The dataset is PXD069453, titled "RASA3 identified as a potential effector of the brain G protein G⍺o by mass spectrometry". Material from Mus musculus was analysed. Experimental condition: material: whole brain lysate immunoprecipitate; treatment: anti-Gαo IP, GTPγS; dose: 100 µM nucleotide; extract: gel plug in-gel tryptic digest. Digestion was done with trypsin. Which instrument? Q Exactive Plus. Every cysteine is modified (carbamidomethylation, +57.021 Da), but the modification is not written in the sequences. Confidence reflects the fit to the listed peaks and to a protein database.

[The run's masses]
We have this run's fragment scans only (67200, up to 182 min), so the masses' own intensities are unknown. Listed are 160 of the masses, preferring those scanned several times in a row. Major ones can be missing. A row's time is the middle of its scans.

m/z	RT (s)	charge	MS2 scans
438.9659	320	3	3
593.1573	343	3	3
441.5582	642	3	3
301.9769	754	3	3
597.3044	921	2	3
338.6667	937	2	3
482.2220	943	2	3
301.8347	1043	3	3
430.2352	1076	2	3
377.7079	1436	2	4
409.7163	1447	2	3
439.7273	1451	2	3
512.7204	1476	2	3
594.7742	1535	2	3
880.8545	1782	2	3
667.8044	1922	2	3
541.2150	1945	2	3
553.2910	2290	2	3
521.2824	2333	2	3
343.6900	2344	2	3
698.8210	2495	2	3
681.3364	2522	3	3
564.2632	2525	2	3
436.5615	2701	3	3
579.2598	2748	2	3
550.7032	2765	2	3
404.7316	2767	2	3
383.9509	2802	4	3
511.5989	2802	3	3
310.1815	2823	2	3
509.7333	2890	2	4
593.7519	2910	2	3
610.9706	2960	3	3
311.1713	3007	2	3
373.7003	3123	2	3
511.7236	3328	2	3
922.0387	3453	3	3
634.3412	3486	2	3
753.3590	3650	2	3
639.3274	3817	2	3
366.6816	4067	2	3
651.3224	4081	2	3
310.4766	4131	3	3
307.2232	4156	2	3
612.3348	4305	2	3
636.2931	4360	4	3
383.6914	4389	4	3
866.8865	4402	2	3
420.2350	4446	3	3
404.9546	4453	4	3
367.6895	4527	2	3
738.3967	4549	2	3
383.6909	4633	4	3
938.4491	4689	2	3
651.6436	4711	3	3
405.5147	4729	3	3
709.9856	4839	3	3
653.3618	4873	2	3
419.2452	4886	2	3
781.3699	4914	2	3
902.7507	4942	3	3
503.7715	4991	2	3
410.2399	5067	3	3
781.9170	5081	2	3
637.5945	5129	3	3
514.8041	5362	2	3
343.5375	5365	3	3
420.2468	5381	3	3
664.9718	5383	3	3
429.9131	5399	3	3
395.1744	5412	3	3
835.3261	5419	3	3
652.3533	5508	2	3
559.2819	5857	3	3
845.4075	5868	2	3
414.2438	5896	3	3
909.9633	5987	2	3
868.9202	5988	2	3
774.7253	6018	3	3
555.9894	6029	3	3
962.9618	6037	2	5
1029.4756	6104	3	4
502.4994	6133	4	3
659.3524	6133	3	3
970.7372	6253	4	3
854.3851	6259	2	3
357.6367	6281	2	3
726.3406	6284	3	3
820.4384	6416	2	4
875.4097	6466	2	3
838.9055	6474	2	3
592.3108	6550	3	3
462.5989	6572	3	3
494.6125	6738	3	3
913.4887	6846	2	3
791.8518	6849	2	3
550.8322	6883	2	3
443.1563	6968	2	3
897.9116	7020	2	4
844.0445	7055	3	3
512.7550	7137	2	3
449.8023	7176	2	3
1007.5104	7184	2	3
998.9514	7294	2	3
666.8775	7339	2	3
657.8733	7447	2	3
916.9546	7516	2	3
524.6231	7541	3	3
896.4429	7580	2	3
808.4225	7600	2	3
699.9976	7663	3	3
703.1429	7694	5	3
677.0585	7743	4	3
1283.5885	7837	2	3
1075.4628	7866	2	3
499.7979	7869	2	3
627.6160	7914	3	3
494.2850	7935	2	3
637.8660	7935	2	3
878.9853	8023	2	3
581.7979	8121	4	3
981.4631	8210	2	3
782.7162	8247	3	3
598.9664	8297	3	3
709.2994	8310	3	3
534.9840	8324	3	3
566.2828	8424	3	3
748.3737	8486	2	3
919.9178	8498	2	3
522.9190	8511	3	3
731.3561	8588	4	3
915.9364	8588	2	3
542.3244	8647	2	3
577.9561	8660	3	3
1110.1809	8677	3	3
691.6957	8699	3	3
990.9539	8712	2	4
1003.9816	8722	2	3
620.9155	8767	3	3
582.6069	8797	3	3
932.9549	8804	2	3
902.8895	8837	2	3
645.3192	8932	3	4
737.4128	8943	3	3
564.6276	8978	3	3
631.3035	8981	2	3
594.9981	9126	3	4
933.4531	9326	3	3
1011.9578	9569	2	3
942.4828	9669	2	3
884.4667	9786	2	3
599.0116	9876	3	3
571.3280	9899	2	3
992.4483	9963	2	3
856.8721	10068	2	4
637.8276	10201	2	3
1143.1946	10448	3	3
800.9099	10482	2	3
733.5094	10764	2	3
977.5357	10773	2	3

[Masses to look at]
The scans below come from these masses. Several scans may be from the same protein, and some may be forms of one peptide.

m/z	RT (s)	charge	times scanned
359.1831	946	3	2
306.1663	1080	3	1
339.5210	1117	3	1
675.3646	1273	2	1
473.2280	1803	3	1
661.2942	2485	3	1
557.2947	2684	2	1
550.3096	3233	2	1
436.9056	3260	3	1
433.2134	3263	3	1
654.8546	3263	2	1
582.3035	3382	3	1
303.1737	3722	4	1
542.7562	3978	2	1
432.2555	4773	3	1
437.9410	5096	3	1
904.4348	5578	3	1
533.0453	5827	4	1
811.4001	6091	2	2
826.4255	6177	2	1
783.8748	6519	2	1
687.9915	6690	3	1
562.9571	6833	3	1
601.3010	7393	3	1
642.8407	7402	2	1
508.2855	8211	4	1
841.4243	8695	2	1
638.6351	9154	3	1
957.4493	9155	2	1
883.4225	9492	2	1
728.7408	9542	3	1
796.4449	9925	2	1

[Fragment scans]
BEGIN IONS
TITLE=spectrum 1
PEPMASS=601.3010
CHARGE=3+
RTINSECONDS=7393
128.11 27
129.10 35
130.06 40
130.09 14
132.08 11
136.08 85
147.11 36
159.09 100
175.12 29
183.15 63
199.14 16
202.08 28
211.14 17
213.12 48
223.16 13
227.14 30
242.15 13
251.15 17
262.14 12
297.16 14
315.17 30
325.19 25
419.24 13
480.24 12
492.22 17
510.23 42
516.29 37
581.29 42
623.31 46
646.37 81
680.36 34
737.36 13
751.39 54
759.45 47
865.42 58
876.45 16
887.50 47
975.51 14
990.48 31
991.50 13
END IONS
Interpretation: HIDGSLNQWAVTFADK
Estimated probability: 0.99
Lower-ranked matches: none
Assigned peaks: 147.11 is y1 | 262.14 is y2 | 480.24 is y4 | 581.29 is y5 | 680.36 is y6 | 751.39 is y7 | 251.15 is b2 | 510.23 is b5 | 623.31 is b6 | 737.36 is b7 | 865.42 is b8 | 129.10 is y1-H2O | 130.09 is y1-NH3 | 315.17 is y3-H2O | 492.22 is b5-H2O | 223.16 is a2 | 159.09 is immonium W

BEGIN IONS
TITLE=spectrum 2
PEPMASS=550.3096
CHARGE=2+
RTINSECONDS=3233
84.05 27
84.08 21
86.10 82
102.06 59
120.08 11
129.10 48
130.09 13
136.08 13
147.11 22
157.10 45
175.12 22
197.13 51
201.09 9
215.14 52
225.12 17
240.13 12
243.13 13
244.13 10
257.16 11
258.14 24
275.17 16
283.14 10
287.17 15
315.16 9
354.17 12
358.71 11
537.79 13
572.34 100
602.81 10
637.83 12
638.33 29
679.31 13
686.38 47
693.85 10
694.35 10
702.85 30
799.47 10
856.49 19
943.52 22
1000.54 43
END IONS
Interpretation: VGSGLNPSIQK
Estimated probability: 0.99
Lower-ranked matches: none
Assigned peaks: 147.11 is y1 | 275.17 is y2 | 572.34 is y5 | 686.38 is y6 | 799.47 is y7 | 856.49 is y8 | 943.52 is y9 | 1000.54 is y10 | 157.10 is b2 | 244.13 is b3 | 130.09 is y1-NH3 | 257.16 is y2-H2O | 258.14 is y2-NH3 | 283.14 is b4-H2O | 694.35 is b8-H2O | 129.10 is a2 | 315.16 is int(GSGL) | 84.05 is immonium Q-NH3 | 84.08 is immonium K-NH3 | 86.10 is immonium L/I

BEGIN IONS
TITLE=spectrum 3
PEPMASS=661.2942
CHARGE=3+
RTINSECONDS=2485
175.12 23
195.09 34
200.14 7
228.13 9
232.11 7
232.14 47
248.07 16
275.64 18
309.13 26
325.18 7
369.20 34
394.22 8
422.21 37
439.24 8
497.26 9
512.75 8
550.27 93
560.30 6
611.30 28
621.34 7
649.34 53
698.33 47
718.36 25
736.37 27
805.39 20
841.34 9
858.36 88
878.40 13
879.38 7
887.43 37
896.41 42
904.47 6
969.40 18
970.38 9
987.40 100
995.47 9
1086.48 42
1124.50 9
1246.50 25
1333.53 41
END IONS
Interpretation: HGNIQVSCVECSNQHGR
Estimated probability: 0.99
Lower-ranked matches: none
Assigned peaks: 175.12 is y1 | 232.14 is y2 | 369.20 is y3 | 497.26 is y4 | 611.30 is y5 | 698.33 is y6 | 858.36 is y7 | 987.40 is y8 | 1086.48 is y9 | 1246.50 is y10 | 1333.53 is y11 | 195.09 is b2 | 309.13 is b3 | 422.21 is b4 | 550.27 is b5 | 275.64 is b5^2+ | 649.34 is b6 | 325.18 is b6^2+ | 736.37 is b7 | 896.41 is b8 | 995.47 is b9 | 1124.50 is b10 | 841.34 is y7-NH3 | 969.40 is y8-H2O | 970.38 is y8-NH3 | 718.36 is b7-H2O | 878.40 is b8-H2O | 879.38 is b8-NH3 | 394.22 is a4 | 200.14 is int(NI-CO) | 228.13 is int(NI) | 248.07 is int(SC)

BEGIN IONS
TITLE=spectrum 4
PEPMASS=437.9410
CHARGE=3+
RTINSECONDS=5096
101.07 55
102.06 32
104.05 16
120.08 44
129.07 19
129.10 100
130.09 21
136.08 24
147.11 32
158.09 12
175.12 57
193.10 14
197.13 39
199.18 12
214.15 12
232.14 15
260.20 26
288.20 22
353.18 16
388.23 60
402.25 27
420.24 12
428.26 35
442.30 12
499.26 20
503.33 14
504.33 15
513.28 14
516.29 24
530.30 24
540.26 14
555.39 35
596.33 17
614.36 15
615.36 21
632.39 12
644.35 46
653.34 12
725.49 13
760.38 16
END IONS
Interpretation: KTLVLIGAQGVGR
Estimated probability: 0.99
Lower-ranked matches: none
Assigned peaks: 175.12 is y1 | 232.14 is y2 | 388.23 is y4 | 516.29 is y5 | 644.35 is y7 | 442.30 is b4 | 555.39 is b5 | 725.49 is b7 | 158.09 is y1-NH3 | 499.26 is y5-NH3 | 101.07 is immonium Q

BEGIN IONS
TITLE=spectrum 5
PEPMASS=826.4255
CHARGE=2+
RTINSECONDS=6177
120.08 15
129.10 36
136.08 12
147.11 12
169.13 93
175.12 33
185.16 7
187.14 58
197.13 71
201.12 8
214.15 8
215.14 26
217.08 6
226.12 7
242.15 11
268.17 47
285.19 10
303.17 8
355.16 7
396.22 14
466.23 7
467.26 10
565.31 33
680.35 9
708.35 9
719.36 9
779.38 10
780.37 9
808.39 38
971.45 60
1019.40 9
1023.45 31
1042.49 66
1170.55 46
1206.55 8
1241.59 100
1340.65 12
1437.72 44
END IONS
Interpretation: TLPVAQAYQDNLYR
Estimated probability: 0.99
Lower-ranked matches: none
Assigned peaks: 175.12 is y1 | 565.31 is y4 | 680.35 is y5 | 808.39 is y6 | 971.45 is y7 | 1042.49 is y8 | 1170.55 is y9 | 1241.59 is y10 | 1340.65 is y11 | 1437.72 is y12 | 719.36 is y12^2+ | 215.14 is b2 | 197.13 is b2-H2O | 187.14 is a2 | 268.17 is int(PVA) | 396.22 is int(PVAQ) | 467.26 is int(PVAQA) | 136.08 is immonium Y

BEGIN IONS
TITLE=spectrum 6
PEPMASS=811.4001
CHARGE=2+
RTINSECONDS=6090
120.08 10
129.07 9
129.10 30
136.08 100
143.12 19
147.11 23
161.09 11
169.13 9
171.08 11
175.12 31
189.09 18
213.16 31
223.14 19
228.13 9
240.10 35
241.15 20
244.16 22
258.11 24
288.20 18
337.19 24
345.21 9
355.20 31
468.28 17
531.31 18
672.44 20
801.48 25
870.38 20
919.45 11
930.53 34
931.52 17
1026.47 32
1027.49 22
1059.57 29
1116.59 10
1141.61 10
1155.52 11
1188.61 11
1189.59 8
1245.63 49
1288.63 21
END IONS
Interpretation: TSSTGEEEESLAILR
Estimated probability: 0.99
Lower-ranked matches: none
Assigned peaks: 175.12 is y1 | 288.20 is y2 | 672.44 is y6 | 801.48 is y7 | 930.53 is y8 | 1059.57 is y9 | 1188.61 is y10 | 1245.63 is y11 | 189.09 is b2 | 171.08 is b2-H2O | 258.11 is b3-H2O | 161.09 is a2

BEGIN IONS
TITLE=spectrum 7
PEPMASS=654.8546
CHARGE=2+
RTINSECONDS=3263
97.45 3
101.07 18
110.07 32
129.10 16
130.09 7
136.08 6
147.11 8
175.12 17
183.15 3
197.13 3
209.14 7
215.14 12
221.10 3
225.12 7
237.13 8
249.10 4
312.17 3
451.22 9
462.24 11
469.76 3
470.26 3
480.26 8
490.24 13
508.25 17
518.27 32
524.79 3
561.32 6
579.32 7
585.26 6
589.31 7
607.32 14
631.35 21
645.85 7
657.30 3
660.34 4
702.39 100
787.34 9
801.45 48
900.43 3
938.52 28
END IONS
Interpretation: ELQHVALGGAGTR
Estimated probability: 0.99
Lower-ranked matches: none
Assigned peaks: 175.12 is y1 | 518.27 is y6 | 631.35 is y7 | 702.39 is y8 | 801.45 is y9 | 938.52 is y10 | 469.76 is y10^2+ | 508.25 is b4 | 607.32 is b5 | 524.79 is y11-H2O^2+ | 225.12 is b2-H2O | 490.24 is b4-H2O | 589.31 is b5-H2O | 660.34 is b6-H2O | 215.14 is a2 | 480.26 is a4 | 579.32 is a5 | 645.85 is p-H2O^2+ | 209.14 is int(HV-CO) | 237.13 is int(HV) | 101.07 is immonium Q | 110.07 is immonium H | 470.26 is y10^2+ iso1

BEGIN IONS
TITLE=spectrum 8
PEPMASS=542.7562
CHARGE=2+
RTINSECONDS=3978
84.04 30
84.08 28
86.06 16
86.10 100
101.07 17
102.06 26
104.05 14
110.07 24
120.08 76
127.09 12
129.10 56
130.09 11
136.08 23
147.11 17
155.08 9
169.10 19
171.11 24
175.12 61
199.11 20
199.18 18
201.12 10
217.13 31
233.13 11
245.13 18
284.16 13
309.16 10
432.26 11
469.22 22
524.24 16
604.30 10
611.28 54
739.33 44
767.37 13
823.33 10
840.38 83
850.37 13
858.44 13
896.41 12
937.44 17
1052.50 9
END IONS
Interpretation: FPTQSSFDR
Estimated probability: 0.99
Lower-ranked matches: none
Assigned peaks: 175.12 is y1 | 524.24 is y4 | 611.28 is y5 | 739.33 is y6 | 840.38 is y7 | 937.44 is y8 | 469.22 is y8^2+ | 245.13 is b2 | 217.13 is a2 | 171.11 is int(PT-CO) | 199.11 is int(PT) | 84.04 is immonium Q-NH3 | 101.07 is immonium Q | 120.08 is immonium F

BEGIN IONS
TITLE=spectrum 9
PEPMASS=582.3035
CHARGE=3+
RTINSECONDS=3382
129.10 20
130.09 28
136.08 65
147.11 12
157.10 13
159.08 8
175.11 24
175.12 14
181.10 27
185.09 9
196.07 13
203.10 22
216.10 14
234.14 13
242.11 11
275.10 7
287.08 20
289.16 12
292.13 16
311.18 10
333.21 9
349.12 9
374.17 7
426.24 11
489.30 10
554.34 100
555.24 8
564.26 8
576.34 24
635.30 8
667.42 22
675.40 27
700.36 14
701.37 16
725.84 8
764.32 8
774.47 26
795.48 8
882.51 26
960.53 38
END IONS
Interpretation: YQQETNVSQLPGRPK
Estimated probability: 0.99
Lower-ranked matches: none
Assigned peaks: 147.11 is y1 | 554.34 is y5 | 667.42 is y6 | 795.48 is y7 | 882.51 is y8 | 292.13 is b2 | 764.32 is b6 | 129.10 is y1-H2O | 130.09 is y1-NH3 | 275.10 is b2-NH3 | 311.18 is int(PGR) | 136.08 is immonium Y
Another precursor seems to contribute: TTGEVVSGVVSK/2 at m/z 581.82, with 203.10 is b2 | 234.14 is y2 | 333.21 is y3 | 489.30 is y5 | 576.34 is y6 | 675.40 is y7 | 774.47 is y8 | 960.53 is y10

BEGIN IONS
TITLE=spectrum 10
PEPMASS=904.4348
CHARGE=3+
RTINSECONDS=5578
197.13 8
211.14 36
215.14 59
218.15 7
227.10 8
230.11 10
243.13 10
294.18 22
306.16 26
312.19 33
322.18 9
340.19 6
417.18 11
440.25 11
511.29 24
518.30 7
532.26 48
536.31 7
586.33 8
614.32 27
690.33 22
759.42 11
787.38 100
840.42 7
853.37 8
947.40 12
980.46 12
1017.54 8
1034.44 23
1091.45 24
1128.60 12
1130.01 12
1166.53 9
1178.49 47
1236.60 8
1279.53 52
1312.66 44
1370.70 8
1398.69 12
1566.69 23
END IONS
Interpretation: ELPLTQAPSAHSSITSGSCPGTPEMR
Estimated probability: 0.99
Lower-ranked matches: none
Assigned peaks: 306.16 is y2 | 532.26 is y4 | 690.33 is y6 | 787.38 is y7 | 947.40 is y8 | 1034.44 is y9 | 1091.45 is y10 | 1178.49 is y11 | 1279.53 is y12 | 1566.69 is y15 | 1130.01 is y22^2+ | 243.13 is b2 | 340.19 is b3 | 322.18 is b3-H2O | 536.31 is b5-H2O | 215.14 is a2 | 312.19 is a3 | 211.14 is int(LP) | 227.10 is int(PE) | 230.11 is int(TQ) | 440.25 is int(PLTQ) | 511.29 is int(PLTQA)

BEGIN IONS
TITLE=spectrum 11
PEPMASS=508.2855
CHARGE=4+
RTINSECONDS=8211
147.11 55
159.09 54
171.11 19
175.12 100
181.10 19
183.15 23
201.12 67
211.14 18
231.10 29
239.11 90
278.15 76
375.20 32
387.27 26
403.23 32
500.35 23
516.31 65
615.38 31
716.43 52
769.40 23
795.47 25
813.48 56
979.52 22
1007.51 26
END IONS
Interpretation: THPRPSISMPLPTVLLDR
Estimated probability: 0.90
Lower-ranked matches: none
Assigned peaks: 175.12 is y1 | 403.23 is y3 | 516.31 is y4 | 615.38 is y5 | 716.43 is y6 | 813.48 is y7 | 239.11 is b2 | 1007.51 is b9 | 795.47 is y7-H2O | 183.15 is int(PL-CO) | 201.12 is int(SI) | 211.14 is int(PL)

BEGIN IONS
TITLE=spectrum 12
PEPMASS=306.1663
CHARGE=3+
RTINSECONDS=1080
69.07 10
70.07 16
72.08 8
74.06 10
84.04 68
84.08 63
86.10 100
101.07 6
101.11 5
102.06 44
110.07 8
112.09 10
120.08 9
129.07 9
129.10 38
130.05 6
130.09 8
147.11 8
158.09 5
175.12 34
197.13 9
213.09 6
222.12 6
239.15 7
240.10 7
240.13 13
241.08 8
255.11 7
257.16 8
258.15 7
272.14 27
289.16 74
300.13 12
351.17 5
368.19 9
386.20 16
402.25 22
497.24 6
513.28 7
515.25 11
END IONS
Interpretation: KQEELNR
Estimated probability: 0.99
Lower-ranked matches: none
Assigned peaks: 175.12 is y1 | 289.16 is y2 | 402.25 is y3 | 257.16 is b2 | 386.20 is b3 | 515.25 is b4 | 158.09 is y1-NH3 | 272.14 is y2-NH3 | 513.28 is y4-H2O | 239.15 is b2-H2O | 240.13 is b2-NH3 | 120.08 is b2-H2O^2+ | 368.19 is b3-H2O | 497.24 is b4-H2O | 101.11 is a1 | 84.04 is immonium E-H2O | 84.08 is immonium K-NH3 | 86.10 is immonium L/I | 101.07 is immonium Q | 102.06 is immonium E | 112.09 is immonium R-NH3

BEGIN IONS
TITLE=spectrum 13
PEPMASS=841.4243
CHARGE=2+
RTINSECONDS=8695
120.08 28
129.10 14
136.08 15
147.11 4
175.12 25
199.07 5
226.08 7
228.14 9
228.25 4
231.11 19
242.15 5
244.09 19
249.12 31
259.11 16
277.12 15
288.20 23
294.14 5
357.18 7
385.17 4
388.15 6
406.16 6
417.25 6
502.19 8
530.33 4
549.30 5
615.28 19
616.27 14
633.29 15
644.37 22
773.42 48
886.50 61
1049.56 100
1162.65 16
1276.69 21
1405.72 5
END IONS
Interpretation: EFENLYIENLELR
Estimated probability: 0.99
Lower-ranked matches: none
Assigned peaks: 175.12 is y1 | 288.20 is y2 | 417.25 is y3 | 530.33 is y4 | 644.37 is y5 | 773.42 is y6 | 886.50 is y7 | 1049.56 is y8 | 1162.65 is y9 | 1276.69 is y10 | 1405.72 is y11 | 277.12 is b2 | 406.16 is b3 | 633.29 is b5 | 259.11 is b2-H2O | 388.15 is b3-H2O | 502.19 is b4-H2O | 615.28 is b5-H2O | 249.12 is a2 | 226.08 is int(EN-H2O) | 228.14 is int(NL) | 244.09 is int(EN) | 357.18 is int(ENL) | 120.08 is immonium F | 136.08 is immonium Y

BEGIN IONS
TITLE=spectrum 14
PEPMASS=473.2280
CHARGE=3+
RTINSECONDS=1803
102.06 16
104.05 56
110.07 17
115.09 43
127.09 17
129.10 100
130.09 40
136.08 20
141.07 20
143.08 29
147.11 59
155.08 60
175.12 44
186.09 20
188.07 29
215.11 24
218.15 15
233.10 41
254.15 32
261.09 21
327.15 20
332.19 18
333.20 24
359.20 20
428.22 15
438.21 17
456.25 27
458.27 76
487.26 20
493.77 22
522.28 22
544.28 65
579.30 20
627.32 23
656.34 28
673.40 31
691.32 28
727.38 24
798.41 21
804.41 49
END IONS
Interpretation: MENGPSESKPVSR
Estimated probability: 0.99
Lower-ranked matches: none
Assigned peaks: 175.12 is y1 | 458.27 is y4 | 673.40 is y6 | 493.77 is y9^2+ | 522.28 is y10^2+ | 579.30 is y11^2+ | 261.09 is b2 | 233.10 is a2 | 102.06 is immonium E | 104.05 is immonium M

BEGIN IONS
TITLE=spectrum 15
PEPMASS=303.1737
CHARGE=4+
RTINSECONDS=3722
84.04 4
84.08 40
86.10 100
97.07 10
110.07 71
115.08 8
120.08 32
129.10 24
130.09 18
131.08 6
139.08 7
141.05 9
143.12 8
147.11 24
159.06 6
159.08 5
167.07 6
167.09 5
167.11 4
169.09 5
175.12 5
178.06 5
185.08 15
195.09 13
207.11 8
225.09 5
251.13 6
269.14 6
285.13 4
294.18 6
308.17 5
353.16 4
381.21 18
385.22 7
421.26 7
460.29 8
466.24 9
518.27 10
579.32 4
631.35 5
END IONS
Interpretation: LTGHGLIHSFK
Estimated probability: 0.99
Lower-ranked matches: none
Assigned peaks: 147.11 is y1 | 294.18 is y2 | 381.21 is y3 | 518.27 is y4 | 631.35 is y5 | 466.24 is b5 | 579.32 is b6 | 129.10 is y1-H2O | 130.09 is y1-NH3 | 251.13 is y4-NH3^2+ | 131.08 is int(TG-CO) | 159.08 is int(TG) | 167.09 is int(GH-CO) | 195.09 is int(GH) | 308.17 is int(HGL) | 353.16 is int(TGHG) | 84.08 is immonium K-NH3 | 86.10 is immonium L/I | 110.07 is immonium H | 120.08 is immonium F

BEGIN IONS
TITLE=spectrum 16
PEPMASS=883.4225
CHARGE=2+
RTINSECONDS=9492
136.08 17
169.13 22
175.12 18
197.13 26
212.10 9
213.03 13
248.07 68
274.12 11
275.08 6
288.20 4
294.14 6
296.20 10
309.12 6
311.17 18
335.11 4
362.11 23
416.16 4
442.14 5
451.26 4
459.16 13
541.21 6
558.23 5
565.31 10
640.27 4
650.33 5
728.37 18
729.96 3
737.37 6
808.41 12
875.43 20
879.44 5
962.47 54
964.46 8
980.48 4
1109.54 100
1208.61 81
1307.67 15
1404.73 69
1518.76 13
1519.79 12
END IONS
Interpretation: SCNPVVFSFYNYLR
Estimated probability: 0.99
Lower-ranked matches: none
Assigned peaks: 175.12 is y1 | 288.20 is y2 | 451.26 is y3 | 565.31 is y4 | 728.37 is y5 | 875.43 is y6 | 962.47 is y7 | 1109.54 is y8 | 1208.61 is y9 | 1307.67 is y10 | 1404.73 is y11 | 1518.76 is y12 | 248.07 is b2 | 362.11 is b3 | 459.16 is b4 | 558.23 is b5 | 442.14 is b4-NH3 | 541.21 is b5-NH3 | 640.27 is b6-NH3 | 169.13 is int(PV-CO) | 197.13 is int(PV) | 212.10 is int(NP) | 275.08 is int(CN) | 296.20 is int(PVV) | 311.17 is int(NPV) | 136.08 is immonium Y

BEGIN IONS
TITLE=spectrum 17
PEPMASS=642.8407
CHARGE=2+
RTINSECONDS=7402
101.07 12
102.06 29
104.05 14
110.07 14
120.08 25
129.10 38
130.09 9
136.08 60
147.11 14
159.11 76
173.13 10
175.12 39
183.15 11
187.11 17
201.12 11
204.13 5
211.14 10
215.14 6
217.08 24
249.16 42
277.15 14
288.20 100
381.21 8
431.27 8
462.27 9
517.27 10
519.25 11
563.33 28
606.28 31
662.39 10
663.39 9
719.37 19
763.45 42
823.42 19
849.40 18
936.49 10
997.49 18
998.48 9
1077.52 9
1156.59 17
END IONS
Interpretation: KGYICIFDIR
Estimated probability: 0.99
Lower-ranked matches: none
Assigned peaks: 175.12 is y1 | 288.20 is y2 | 663.39 is y5 | 823.42 is y6 | 936.49 is y7 | 1156.59 is y9 | 462.27 is b4 | 997.49 is b8 | 120.08 is immonium F | 136.08 is immonium Y

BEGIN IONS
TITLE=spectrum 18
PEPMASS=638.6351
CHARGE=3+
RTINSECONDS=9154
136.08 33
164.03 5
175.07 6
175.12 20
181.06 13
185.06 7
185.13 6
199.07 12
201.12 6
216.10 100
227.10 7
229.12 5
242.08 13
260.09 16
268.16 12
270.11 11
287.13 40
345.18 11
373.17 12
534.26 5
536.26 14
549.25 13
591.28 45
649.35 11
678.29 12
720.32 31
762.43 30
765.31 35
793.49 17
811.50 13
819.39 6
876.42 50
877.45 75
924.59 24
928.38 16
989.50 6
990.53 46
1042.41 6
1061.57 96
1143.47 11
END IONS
Interpretation: DSGIIATLTNYSENMER
Estimated probability: 0.99
Lower-ranked matches: none
Assigned peaks: 175.12 is y1 | 549.25 is y4 | 678.29 is y5 | 765.31 is y6 | 928.38 is y7 | 1042.41 is y8 | 1143.47 is y9 | 260.09 is b3 | 373.17 is b4 | 287.13 is y2-NH3 | 819.39 is y14-NH3^2+ | 185.06 is b2-H2O | 242.08 is b3-H2O | 175.07 is a2 | 345.18 is a4 | 136.08 is immonium Y

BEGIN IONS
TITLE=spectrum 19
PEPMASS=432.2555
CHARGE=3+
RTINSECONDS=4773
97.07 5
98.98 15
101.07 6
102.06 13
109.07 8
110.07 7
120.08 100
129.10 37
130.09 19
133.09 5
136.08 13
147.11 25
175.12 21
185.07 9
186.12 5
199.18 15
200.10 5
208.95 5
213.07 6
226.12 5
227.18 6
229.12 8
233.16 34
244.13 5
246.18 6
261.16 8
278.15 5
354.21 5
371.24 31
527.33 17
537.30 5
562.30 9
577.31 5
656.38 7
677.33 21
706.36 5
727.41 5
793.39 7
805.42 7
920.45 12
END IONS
Interpretation: ILAQAAAEGVPVR
Estimated probability: 0.99
Lower-ranked matches: none
Assigned peaks: 175.12 is y1 | 371.24 is y3 | 186.12 is y3^2+ | 527.33 is y5 | 656.38 is y6 | 727.41 is y7 | 227.18 is b2 | 354.21 is y3-NH3 | 199.18 is a2 | 101.07 is immonium Q | 102.06 is immonium E

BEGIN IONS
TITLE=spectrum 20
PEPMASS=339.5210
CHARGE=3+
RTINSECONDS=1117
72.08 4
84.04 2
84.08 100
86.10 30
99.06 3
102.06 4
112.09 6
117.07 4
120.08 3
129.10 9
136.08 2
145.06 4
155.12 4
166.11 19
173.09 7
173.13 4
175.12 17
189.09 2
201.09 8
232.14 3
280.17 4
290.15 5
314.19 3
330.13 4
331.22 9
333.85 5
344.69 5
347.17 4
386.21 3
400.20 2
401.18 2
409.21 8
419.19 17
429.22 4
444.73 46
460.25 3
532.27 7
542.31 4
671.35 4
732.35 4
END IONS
Interpretation: KAEELDRR
Estimated probability: 0.99
Lower-ranked matches: none
Assigned peaks: 175.12 is y1 | 331.22 is y2 | 166.11 is y2^2+ | 280.17 is y4^2+ | 344.69 is y5^2+ | 409.21 is y6^2+ | 444.73 is y7^2+ | 314.19 is y2-NH3 | 429.22 is y3-NH3 | 542.31 is y4-NH3 | 671.35 is y5-NH3 | 400.20 is y6-H2O^2+ | 333.85 is p-NH3^3+ | 173.09 is int(AE-CO) | 201.09 is int(AE) | 330.13 is int(AEE) | 84.04 is immonium E-H2O | 84.08 is immonium K-NH3 | 86.10 is immonium L/I | 102.06 is immonium E | 112.09 is immonium R-NH3

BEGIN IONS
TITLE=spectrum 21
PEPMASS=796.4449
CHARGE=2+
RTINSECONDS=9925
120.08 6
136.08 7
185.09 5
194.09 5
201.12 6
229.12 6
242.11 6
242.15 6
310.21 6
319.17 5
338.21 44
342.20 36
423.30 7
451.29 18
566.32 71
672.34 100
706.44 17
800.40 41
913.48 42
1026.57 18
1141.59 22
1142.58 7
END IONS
Interpretation: [Gln->pyro-Glu]-QLLLDILQPQQSGR
Estimated probability: 0.99
Lower-ranked matches: none
Assigned peaks: 319.17 is y3 | 672.34 is y6 | 800.40 is y7 | 913.48 is y8 | 1026.57 is y9 | 1141.59 is y10 | 338.21 is b3 | 451.29 is b4 | 566.32 is b5 | 310.21 is a3 | 423.30 is a4 | 201.12 is int(LD-CO) | 229.12 is int(LD) | 242.15 is int(LQ) | 342.20 is int(LLD)

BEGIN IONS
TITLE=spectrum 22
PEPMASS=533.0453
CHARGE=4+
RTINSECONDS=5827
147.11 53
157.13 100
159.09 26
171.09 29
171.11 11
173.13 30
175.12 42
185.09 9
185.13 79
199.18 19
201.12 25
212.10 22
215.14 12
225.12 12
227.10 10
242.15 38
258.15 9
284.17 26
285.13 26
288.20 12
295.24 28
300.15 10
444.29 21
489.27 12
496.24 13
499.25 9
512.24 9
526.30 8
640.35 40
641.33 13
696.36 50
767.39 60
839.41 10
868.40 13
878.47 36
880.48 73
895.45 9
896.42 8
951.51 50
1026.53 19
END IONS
Interpretation: no reliable match

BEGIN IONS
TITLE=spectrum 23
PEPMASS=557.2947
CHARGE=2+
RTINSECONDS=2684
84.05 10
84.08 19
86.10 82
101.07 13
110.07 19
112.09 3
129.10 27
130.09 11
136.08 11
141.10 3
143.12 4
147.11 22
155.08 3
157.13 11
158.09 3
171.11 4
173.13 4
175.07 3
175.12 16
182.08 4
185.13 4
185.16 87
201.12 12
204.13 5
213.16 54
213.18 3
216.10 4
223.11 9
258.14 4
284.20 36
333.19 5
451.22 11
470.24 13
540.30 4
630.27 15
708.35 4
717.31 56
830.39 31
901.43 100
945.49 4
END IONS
Interpretation: LVALSCHGTR
Estimated probability: 0.99
Lower-ranked matches: none
Assigned peaks: 175.12 is y1 | 333.19 is y3 | 470.24 is y4 | 630.27 is y5 | 717.31 is y6 | 830.39 is y7 | 901.43 is y8 | 451.22 is y8^2+ | 213.16 is b2 | 284.20 is b3 | 158.09 is y1-NH3 | 185.16 is a2 | 143.12 is int(VA-CO) | 157.13 is int(AL-CO) | 171.11 is int(VA) | 173.13 is int(LS-CO) | 185.13 is int(AL) | 201.12 is int(LS) | 86.10 is immonium L/I | 110.07 is immonium H | 112.09 is immonium R-NH3

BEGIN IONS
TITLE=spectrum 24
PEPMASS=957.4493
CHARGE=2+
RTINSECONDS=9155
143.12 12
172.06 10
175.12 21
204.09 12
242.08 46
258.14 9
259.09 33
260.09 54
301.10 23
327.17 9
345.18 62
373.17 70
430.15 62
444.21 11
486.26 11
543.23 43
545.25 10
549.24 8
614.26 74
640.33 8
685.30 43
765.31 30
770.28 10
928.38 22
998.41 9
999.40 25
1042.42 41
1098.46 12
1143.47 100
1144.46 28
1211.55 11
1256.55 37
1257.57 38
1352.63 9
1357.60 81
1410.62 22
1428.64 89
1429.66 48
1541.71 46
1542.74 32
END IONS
The same neutral mass as scan 18, in a different charge state and at about the same time. The peaks in common include scan 18's b3, b4, y1, y4, y6, y7, y8 and y9.
Interpretation: DSGIIATLTNYSENMER
Estimated probability: 0.99
Lower-ranked matches: none
Assigned peaks: 175.12 is y1 | 549.24 is y4 | 765.31 is y6 | 928.38 is y7 | 1042.42 is y8 | 1143.47 is y9 | 1256.55 is y10 | 1357.60 is y11 | 1428.64 is y12 | 1541.71 is y13 | 260.09 is b3 | 373.17 is b4 | 486.26 is b5 | 1410.62 is y12-H2O | 242.08 is b3-H2O | 640.33 is b7-H2O | 345.18 is a4 | 258.14 is int(SGI)

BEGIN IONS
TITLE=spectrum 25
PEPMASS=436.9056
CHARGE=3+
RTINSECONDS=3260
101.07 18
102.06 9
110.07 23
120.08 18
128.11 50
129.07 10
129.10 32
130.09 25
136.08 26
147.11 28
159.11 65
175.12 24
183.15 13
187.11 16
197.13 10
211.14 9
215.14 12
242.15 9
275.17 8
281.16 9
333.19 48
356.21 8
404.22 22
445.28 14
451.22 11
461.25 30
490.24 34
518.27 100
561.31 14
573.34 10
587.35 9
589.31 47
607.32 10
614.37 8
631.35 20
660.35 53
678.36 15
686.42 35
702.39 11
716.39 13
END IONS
The same neutral mass as scan 7, at another charge and at about the same time. Recurring here: scan 7's b5, y1, y6, y7 and y8.
Interpretation: ELQHVALGGAGTR
Estimated probability: 0.99
Lower-ranked matches: none
Assigned peaks: 175.12 is y1 | 333.19 is y3 | 404.22 is y4 | 461.25 is y5 | 518.27 is y6 | 631.35 is y7 | 702.39 is y8 | 607.32 is b5 | 678.36 is b6 | 490.24 is b4-H2O | 589.31 is b5-H2O | 660.35 is b6-H2O | 102.06 is a1 | 215.14 is a2 | 129.07 is int(GA) | 242.15 is int(LQ) | 101.07 is immonium Q | 110.07 is immonium H

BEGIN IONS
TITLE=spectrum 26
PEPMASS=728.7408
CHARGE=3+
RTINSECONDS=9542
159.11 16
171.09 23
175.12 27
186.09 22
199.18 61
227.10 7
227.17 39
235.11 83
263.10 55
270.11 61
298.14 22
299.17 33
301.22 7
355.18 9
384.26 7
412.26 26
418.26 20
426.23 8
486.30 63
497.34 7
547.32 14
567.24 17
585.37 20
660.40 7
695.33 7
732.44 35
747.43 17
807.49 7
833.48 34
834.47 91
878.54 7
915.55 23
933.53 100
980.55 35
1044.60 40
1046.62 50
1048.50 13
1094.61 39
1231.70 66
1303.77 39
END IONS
Interpretation: VSPGDPEAKPLIFTFVPTLR
Estimated probability: 0.90
Lower-ranked matches: none
Assigned peaks: 175.12 is y1 | 486.30 is y4 | 585.37 is y5 | 732.44 is y6 | 833.48 is y7 | 980.55 is y8 | 547.32 is y9^2+ | 1303.77 is y11 | 159.11 is a2 | 270.11 is int(PGD) | 298.14 is int(PEA) | 426.23 is int(PEAK) | 567.24 is int(PGDPEA)

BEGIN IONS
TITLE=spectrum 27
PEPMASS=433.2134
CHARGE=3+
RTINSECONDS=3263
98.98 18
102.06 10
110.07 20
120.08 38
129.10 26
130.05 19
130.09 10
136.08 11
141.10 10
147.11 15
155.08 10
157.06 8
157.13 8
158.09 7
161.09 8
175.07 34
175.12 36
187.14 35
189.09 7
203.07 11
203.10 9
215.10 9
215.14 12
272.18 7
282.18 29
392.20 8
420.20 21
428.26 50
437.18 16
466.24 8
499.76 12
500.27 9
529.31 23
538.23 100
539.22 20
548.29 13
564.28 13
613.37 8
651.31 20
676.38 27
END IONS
Interpretation: DSPGAGHFTPGVR
Estimated probability: 0.99
Lower-ranked matches: none
Assigned peaks: 175.12 is y1 | 428.26 is y4 | 529.31 is y5 | 676.38 is y6 | 499.76 is y10^2+ | 548.29 is y11^2+ | 203.07 is b2 | 158.09 is y1-NH3 | 175.07 is a2 | 420.20 is int(PGAGH) | 110.07 is immonium H | 120.08 is immonium F

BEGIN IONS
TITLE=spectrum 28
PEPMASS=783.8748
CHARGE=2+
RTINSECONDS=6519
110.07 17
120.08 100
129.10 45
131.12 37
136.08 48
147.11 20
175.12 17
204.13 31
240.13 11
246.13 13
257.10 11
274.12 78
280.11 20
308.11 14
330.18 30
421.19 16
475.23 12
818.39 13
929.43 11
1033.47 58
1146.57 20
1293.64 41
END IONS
Interpretation: ICFLSQEENELGK
Estimated probability: 0.99
Lower-ranked matches: none
Assigned peaks: 147.11 is y1 | 204.13 is y2 | 818.39 is y7 | 1033.47 is y9 | 1146.57 is y10 | 1293.64 is y11 | 274.12 is b2 | 421.19 is b3 | 129.10 is y1-H2O | 929.43 is y8-NH3 | 246.13 is a2 | 280.11 is int(CF-CO) | 308.11 is int(CF) | 120.08 is immonium F

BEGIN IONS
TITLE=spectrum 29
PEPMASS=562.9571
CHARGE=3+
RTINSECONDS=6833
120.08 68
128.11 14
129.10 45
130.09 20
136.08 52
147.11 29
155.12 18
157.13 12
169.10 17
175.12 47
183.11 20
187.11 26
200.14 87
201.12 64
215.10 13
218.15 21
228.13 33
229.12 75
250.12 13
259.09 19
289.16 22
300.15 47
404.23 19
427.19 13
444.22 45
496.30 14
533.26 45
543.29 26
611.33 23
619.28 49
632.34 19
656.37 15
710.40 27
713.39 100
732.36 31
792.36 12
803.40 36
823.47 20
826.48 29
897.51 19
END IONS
Interpretation: NIGAGVMQIAISQDNR
Estimated probability: 0.90
Lower-ranked matches: none
Assigned peaks: 175.12 is y1 | 289.16 is y2 | 619.28 is y5 | 732.36 is y6 | 803.40 is y7 | 228.13 is b2 | 200.14 is a2

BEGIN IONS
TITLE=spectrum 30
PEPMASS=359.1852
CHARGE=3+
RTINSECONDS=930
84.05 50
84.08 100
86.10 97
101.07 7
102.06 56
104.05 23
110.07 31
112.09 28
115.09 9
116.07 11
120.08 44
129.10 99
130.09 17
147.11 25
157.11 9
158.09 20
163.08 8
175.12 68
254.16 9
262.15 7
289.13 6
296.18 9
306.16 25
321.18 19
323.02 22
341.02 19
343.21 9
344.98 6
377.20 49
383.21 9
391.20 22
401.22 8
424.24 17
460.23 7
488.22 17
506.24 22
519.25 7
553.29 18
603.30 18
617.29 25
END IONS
Interpretation: RRQEEAMR
Estimated probability: 0.99
Lower-ranked matches: none
Assigned peaks: 175.12 is y1 | 306.16 is y2 | 377.20 is y3 | 506.24 is y4 | 460.23 is y7^2+ | 157.11 is b2^2+ | 158.09 is y1-NH3 | 289.13 is y2-NH3 | 488.22 is y4-H2O | 296.18 is b2-NH3 | 424.24 is b3-NH3 | 553.29 is b4-NH3 | 84.05 is immonium E-H2O | 101.07 is immonium Q | 102.06 is immonium E | 104.05 is immonium M | 112.09 is immonium R-NH3

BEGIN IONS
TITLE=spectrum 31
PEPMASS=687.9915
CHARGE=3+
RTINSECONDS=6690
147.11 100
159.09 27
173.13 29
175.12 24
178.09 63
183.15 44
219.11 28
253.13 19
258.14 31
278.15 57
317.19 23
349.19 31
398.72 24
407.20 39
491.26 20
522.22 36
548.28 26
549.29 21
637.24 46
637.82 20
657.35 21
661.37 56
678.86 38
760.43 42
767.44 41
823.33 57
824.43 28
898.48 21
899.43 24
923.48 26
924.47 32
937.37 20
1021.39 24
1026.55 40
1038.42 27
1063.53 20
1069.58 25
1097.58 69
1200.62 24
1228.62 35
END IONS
Interpretation: no peptide assigned

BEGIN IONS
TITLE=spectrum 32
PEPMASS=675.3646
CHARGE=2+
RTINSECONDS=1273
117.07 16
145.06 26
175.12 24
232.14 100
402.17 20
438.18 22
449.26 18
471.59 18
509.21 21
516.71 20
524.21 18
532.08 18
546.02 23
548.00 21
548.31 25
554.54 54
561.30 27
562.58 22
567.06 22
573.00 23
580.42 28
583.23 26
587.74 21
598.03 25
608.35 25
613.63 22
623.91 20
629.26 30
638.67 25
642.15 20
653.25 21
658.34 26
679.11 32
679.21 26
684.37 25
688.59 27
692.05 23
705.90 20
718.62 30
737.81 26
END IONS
Interpretation: not identified

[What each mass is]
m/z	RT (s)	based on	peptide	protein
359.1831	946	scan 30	RRQEEAMR	Tanc2
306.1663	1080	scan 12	KQEELNR	Scamp3
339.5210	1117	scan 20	KAEELDRR	Scamp3
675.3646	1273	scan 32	not assigned	-
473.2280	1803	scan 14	MENGPSESKPVSR	Dmxl2
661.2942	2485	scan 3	HGNIQVSCVECSNQHGR	Dmxl2
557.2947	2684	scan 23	LVALSCHGTR	Tanc2
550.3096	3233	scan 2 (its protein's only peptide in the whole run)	VGSGLNPSIQK	Ppp1cc (or a close relative) (rests on one peptide)
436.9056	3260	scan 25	ELQHVALGGAGTR	Scamp3
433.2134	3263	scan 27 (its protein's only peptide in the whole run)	DSPGAGHFTPGVR	Gsk3b (rests on one peptide)
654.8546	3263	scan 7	ELQHVALGGAGTR	Scamp3
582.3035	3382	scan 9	YQQETNVSQLPGRPK	Tanc2
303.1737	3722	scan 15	LTGHGLIHSFK	Dmxl2
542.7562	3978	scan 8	FPTQSSFDR	Tanc2
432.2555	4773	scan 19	ILAQAAAEGVPVR	Yif1b
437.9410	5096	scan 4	KTLVLIGAQGVGR	Mpp2 (or a close relative)
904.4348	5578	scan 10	ELPLTQAPSAHSSITSGSCPGTPEMR	Tanc2
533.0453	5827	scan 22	not assigned	-
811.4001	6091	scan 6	TSSTGEEEESLAILR	Mcf2l
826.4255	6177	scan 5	TLPVAQAYQDNLYR	Tanc2
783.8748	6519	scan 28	ICFLSQEENELGK	Ica1
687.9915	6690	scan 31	not assigned	-
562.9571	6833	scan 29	NIGAGVMQIAISQDNR	Dmxl2
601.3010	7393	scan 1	HIDGSLNQWAVTFADK	Dmxl2
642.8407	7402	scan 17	KGYICIFDIR	Dmxl2
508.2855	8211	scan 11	THPRPSISMPLPTVLLDR	Dmxl2
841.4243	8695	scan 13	EFENLYIENLELR	Wdr37
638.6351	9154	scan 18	DSGIIATLTNYSENMER	Tanc2
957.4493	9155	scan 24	DSGIIATLTNYSENMER	Tanc2
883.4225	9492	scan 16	SCNPVVFSFYNYLR	Dmxl2
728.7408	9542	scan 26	VSPGDPEAKPLIFTFVPTLR	Mlip
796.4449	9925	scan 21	[Gln->pyro-Glu]-QLLLDILQPQQSGR	Phkb

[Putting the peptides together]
- Scans 1, 3, 11, 14, 15, 16, 17 and 29: 8 peptides of DmX-like protein 2 (Dmxl2, Q8BPN8). These scans cover residues 55-71, 476-493, 615-630, 1831-1844, 1930-1942, 2917-2926, 2967-2977 and 2988-3003 of its 3032 residues.
- Scans 5, 8, 9, 10, 18, 23, 24 and 30: 7 peptides of Protein TANC2 (Tanc2, A2A690). These scans cover residues 178-194, 383-392, 413-446, 695-703, 1568-1582 and 1956-1969 of its 1994 residues.
- Scans 7, 12, 20 and 25: 3 peptides of Secretory carrier-associated membrane protein 3 (Scamp3, O35609). These scans cover residues 104-118 and 121-133 of its 349 residues.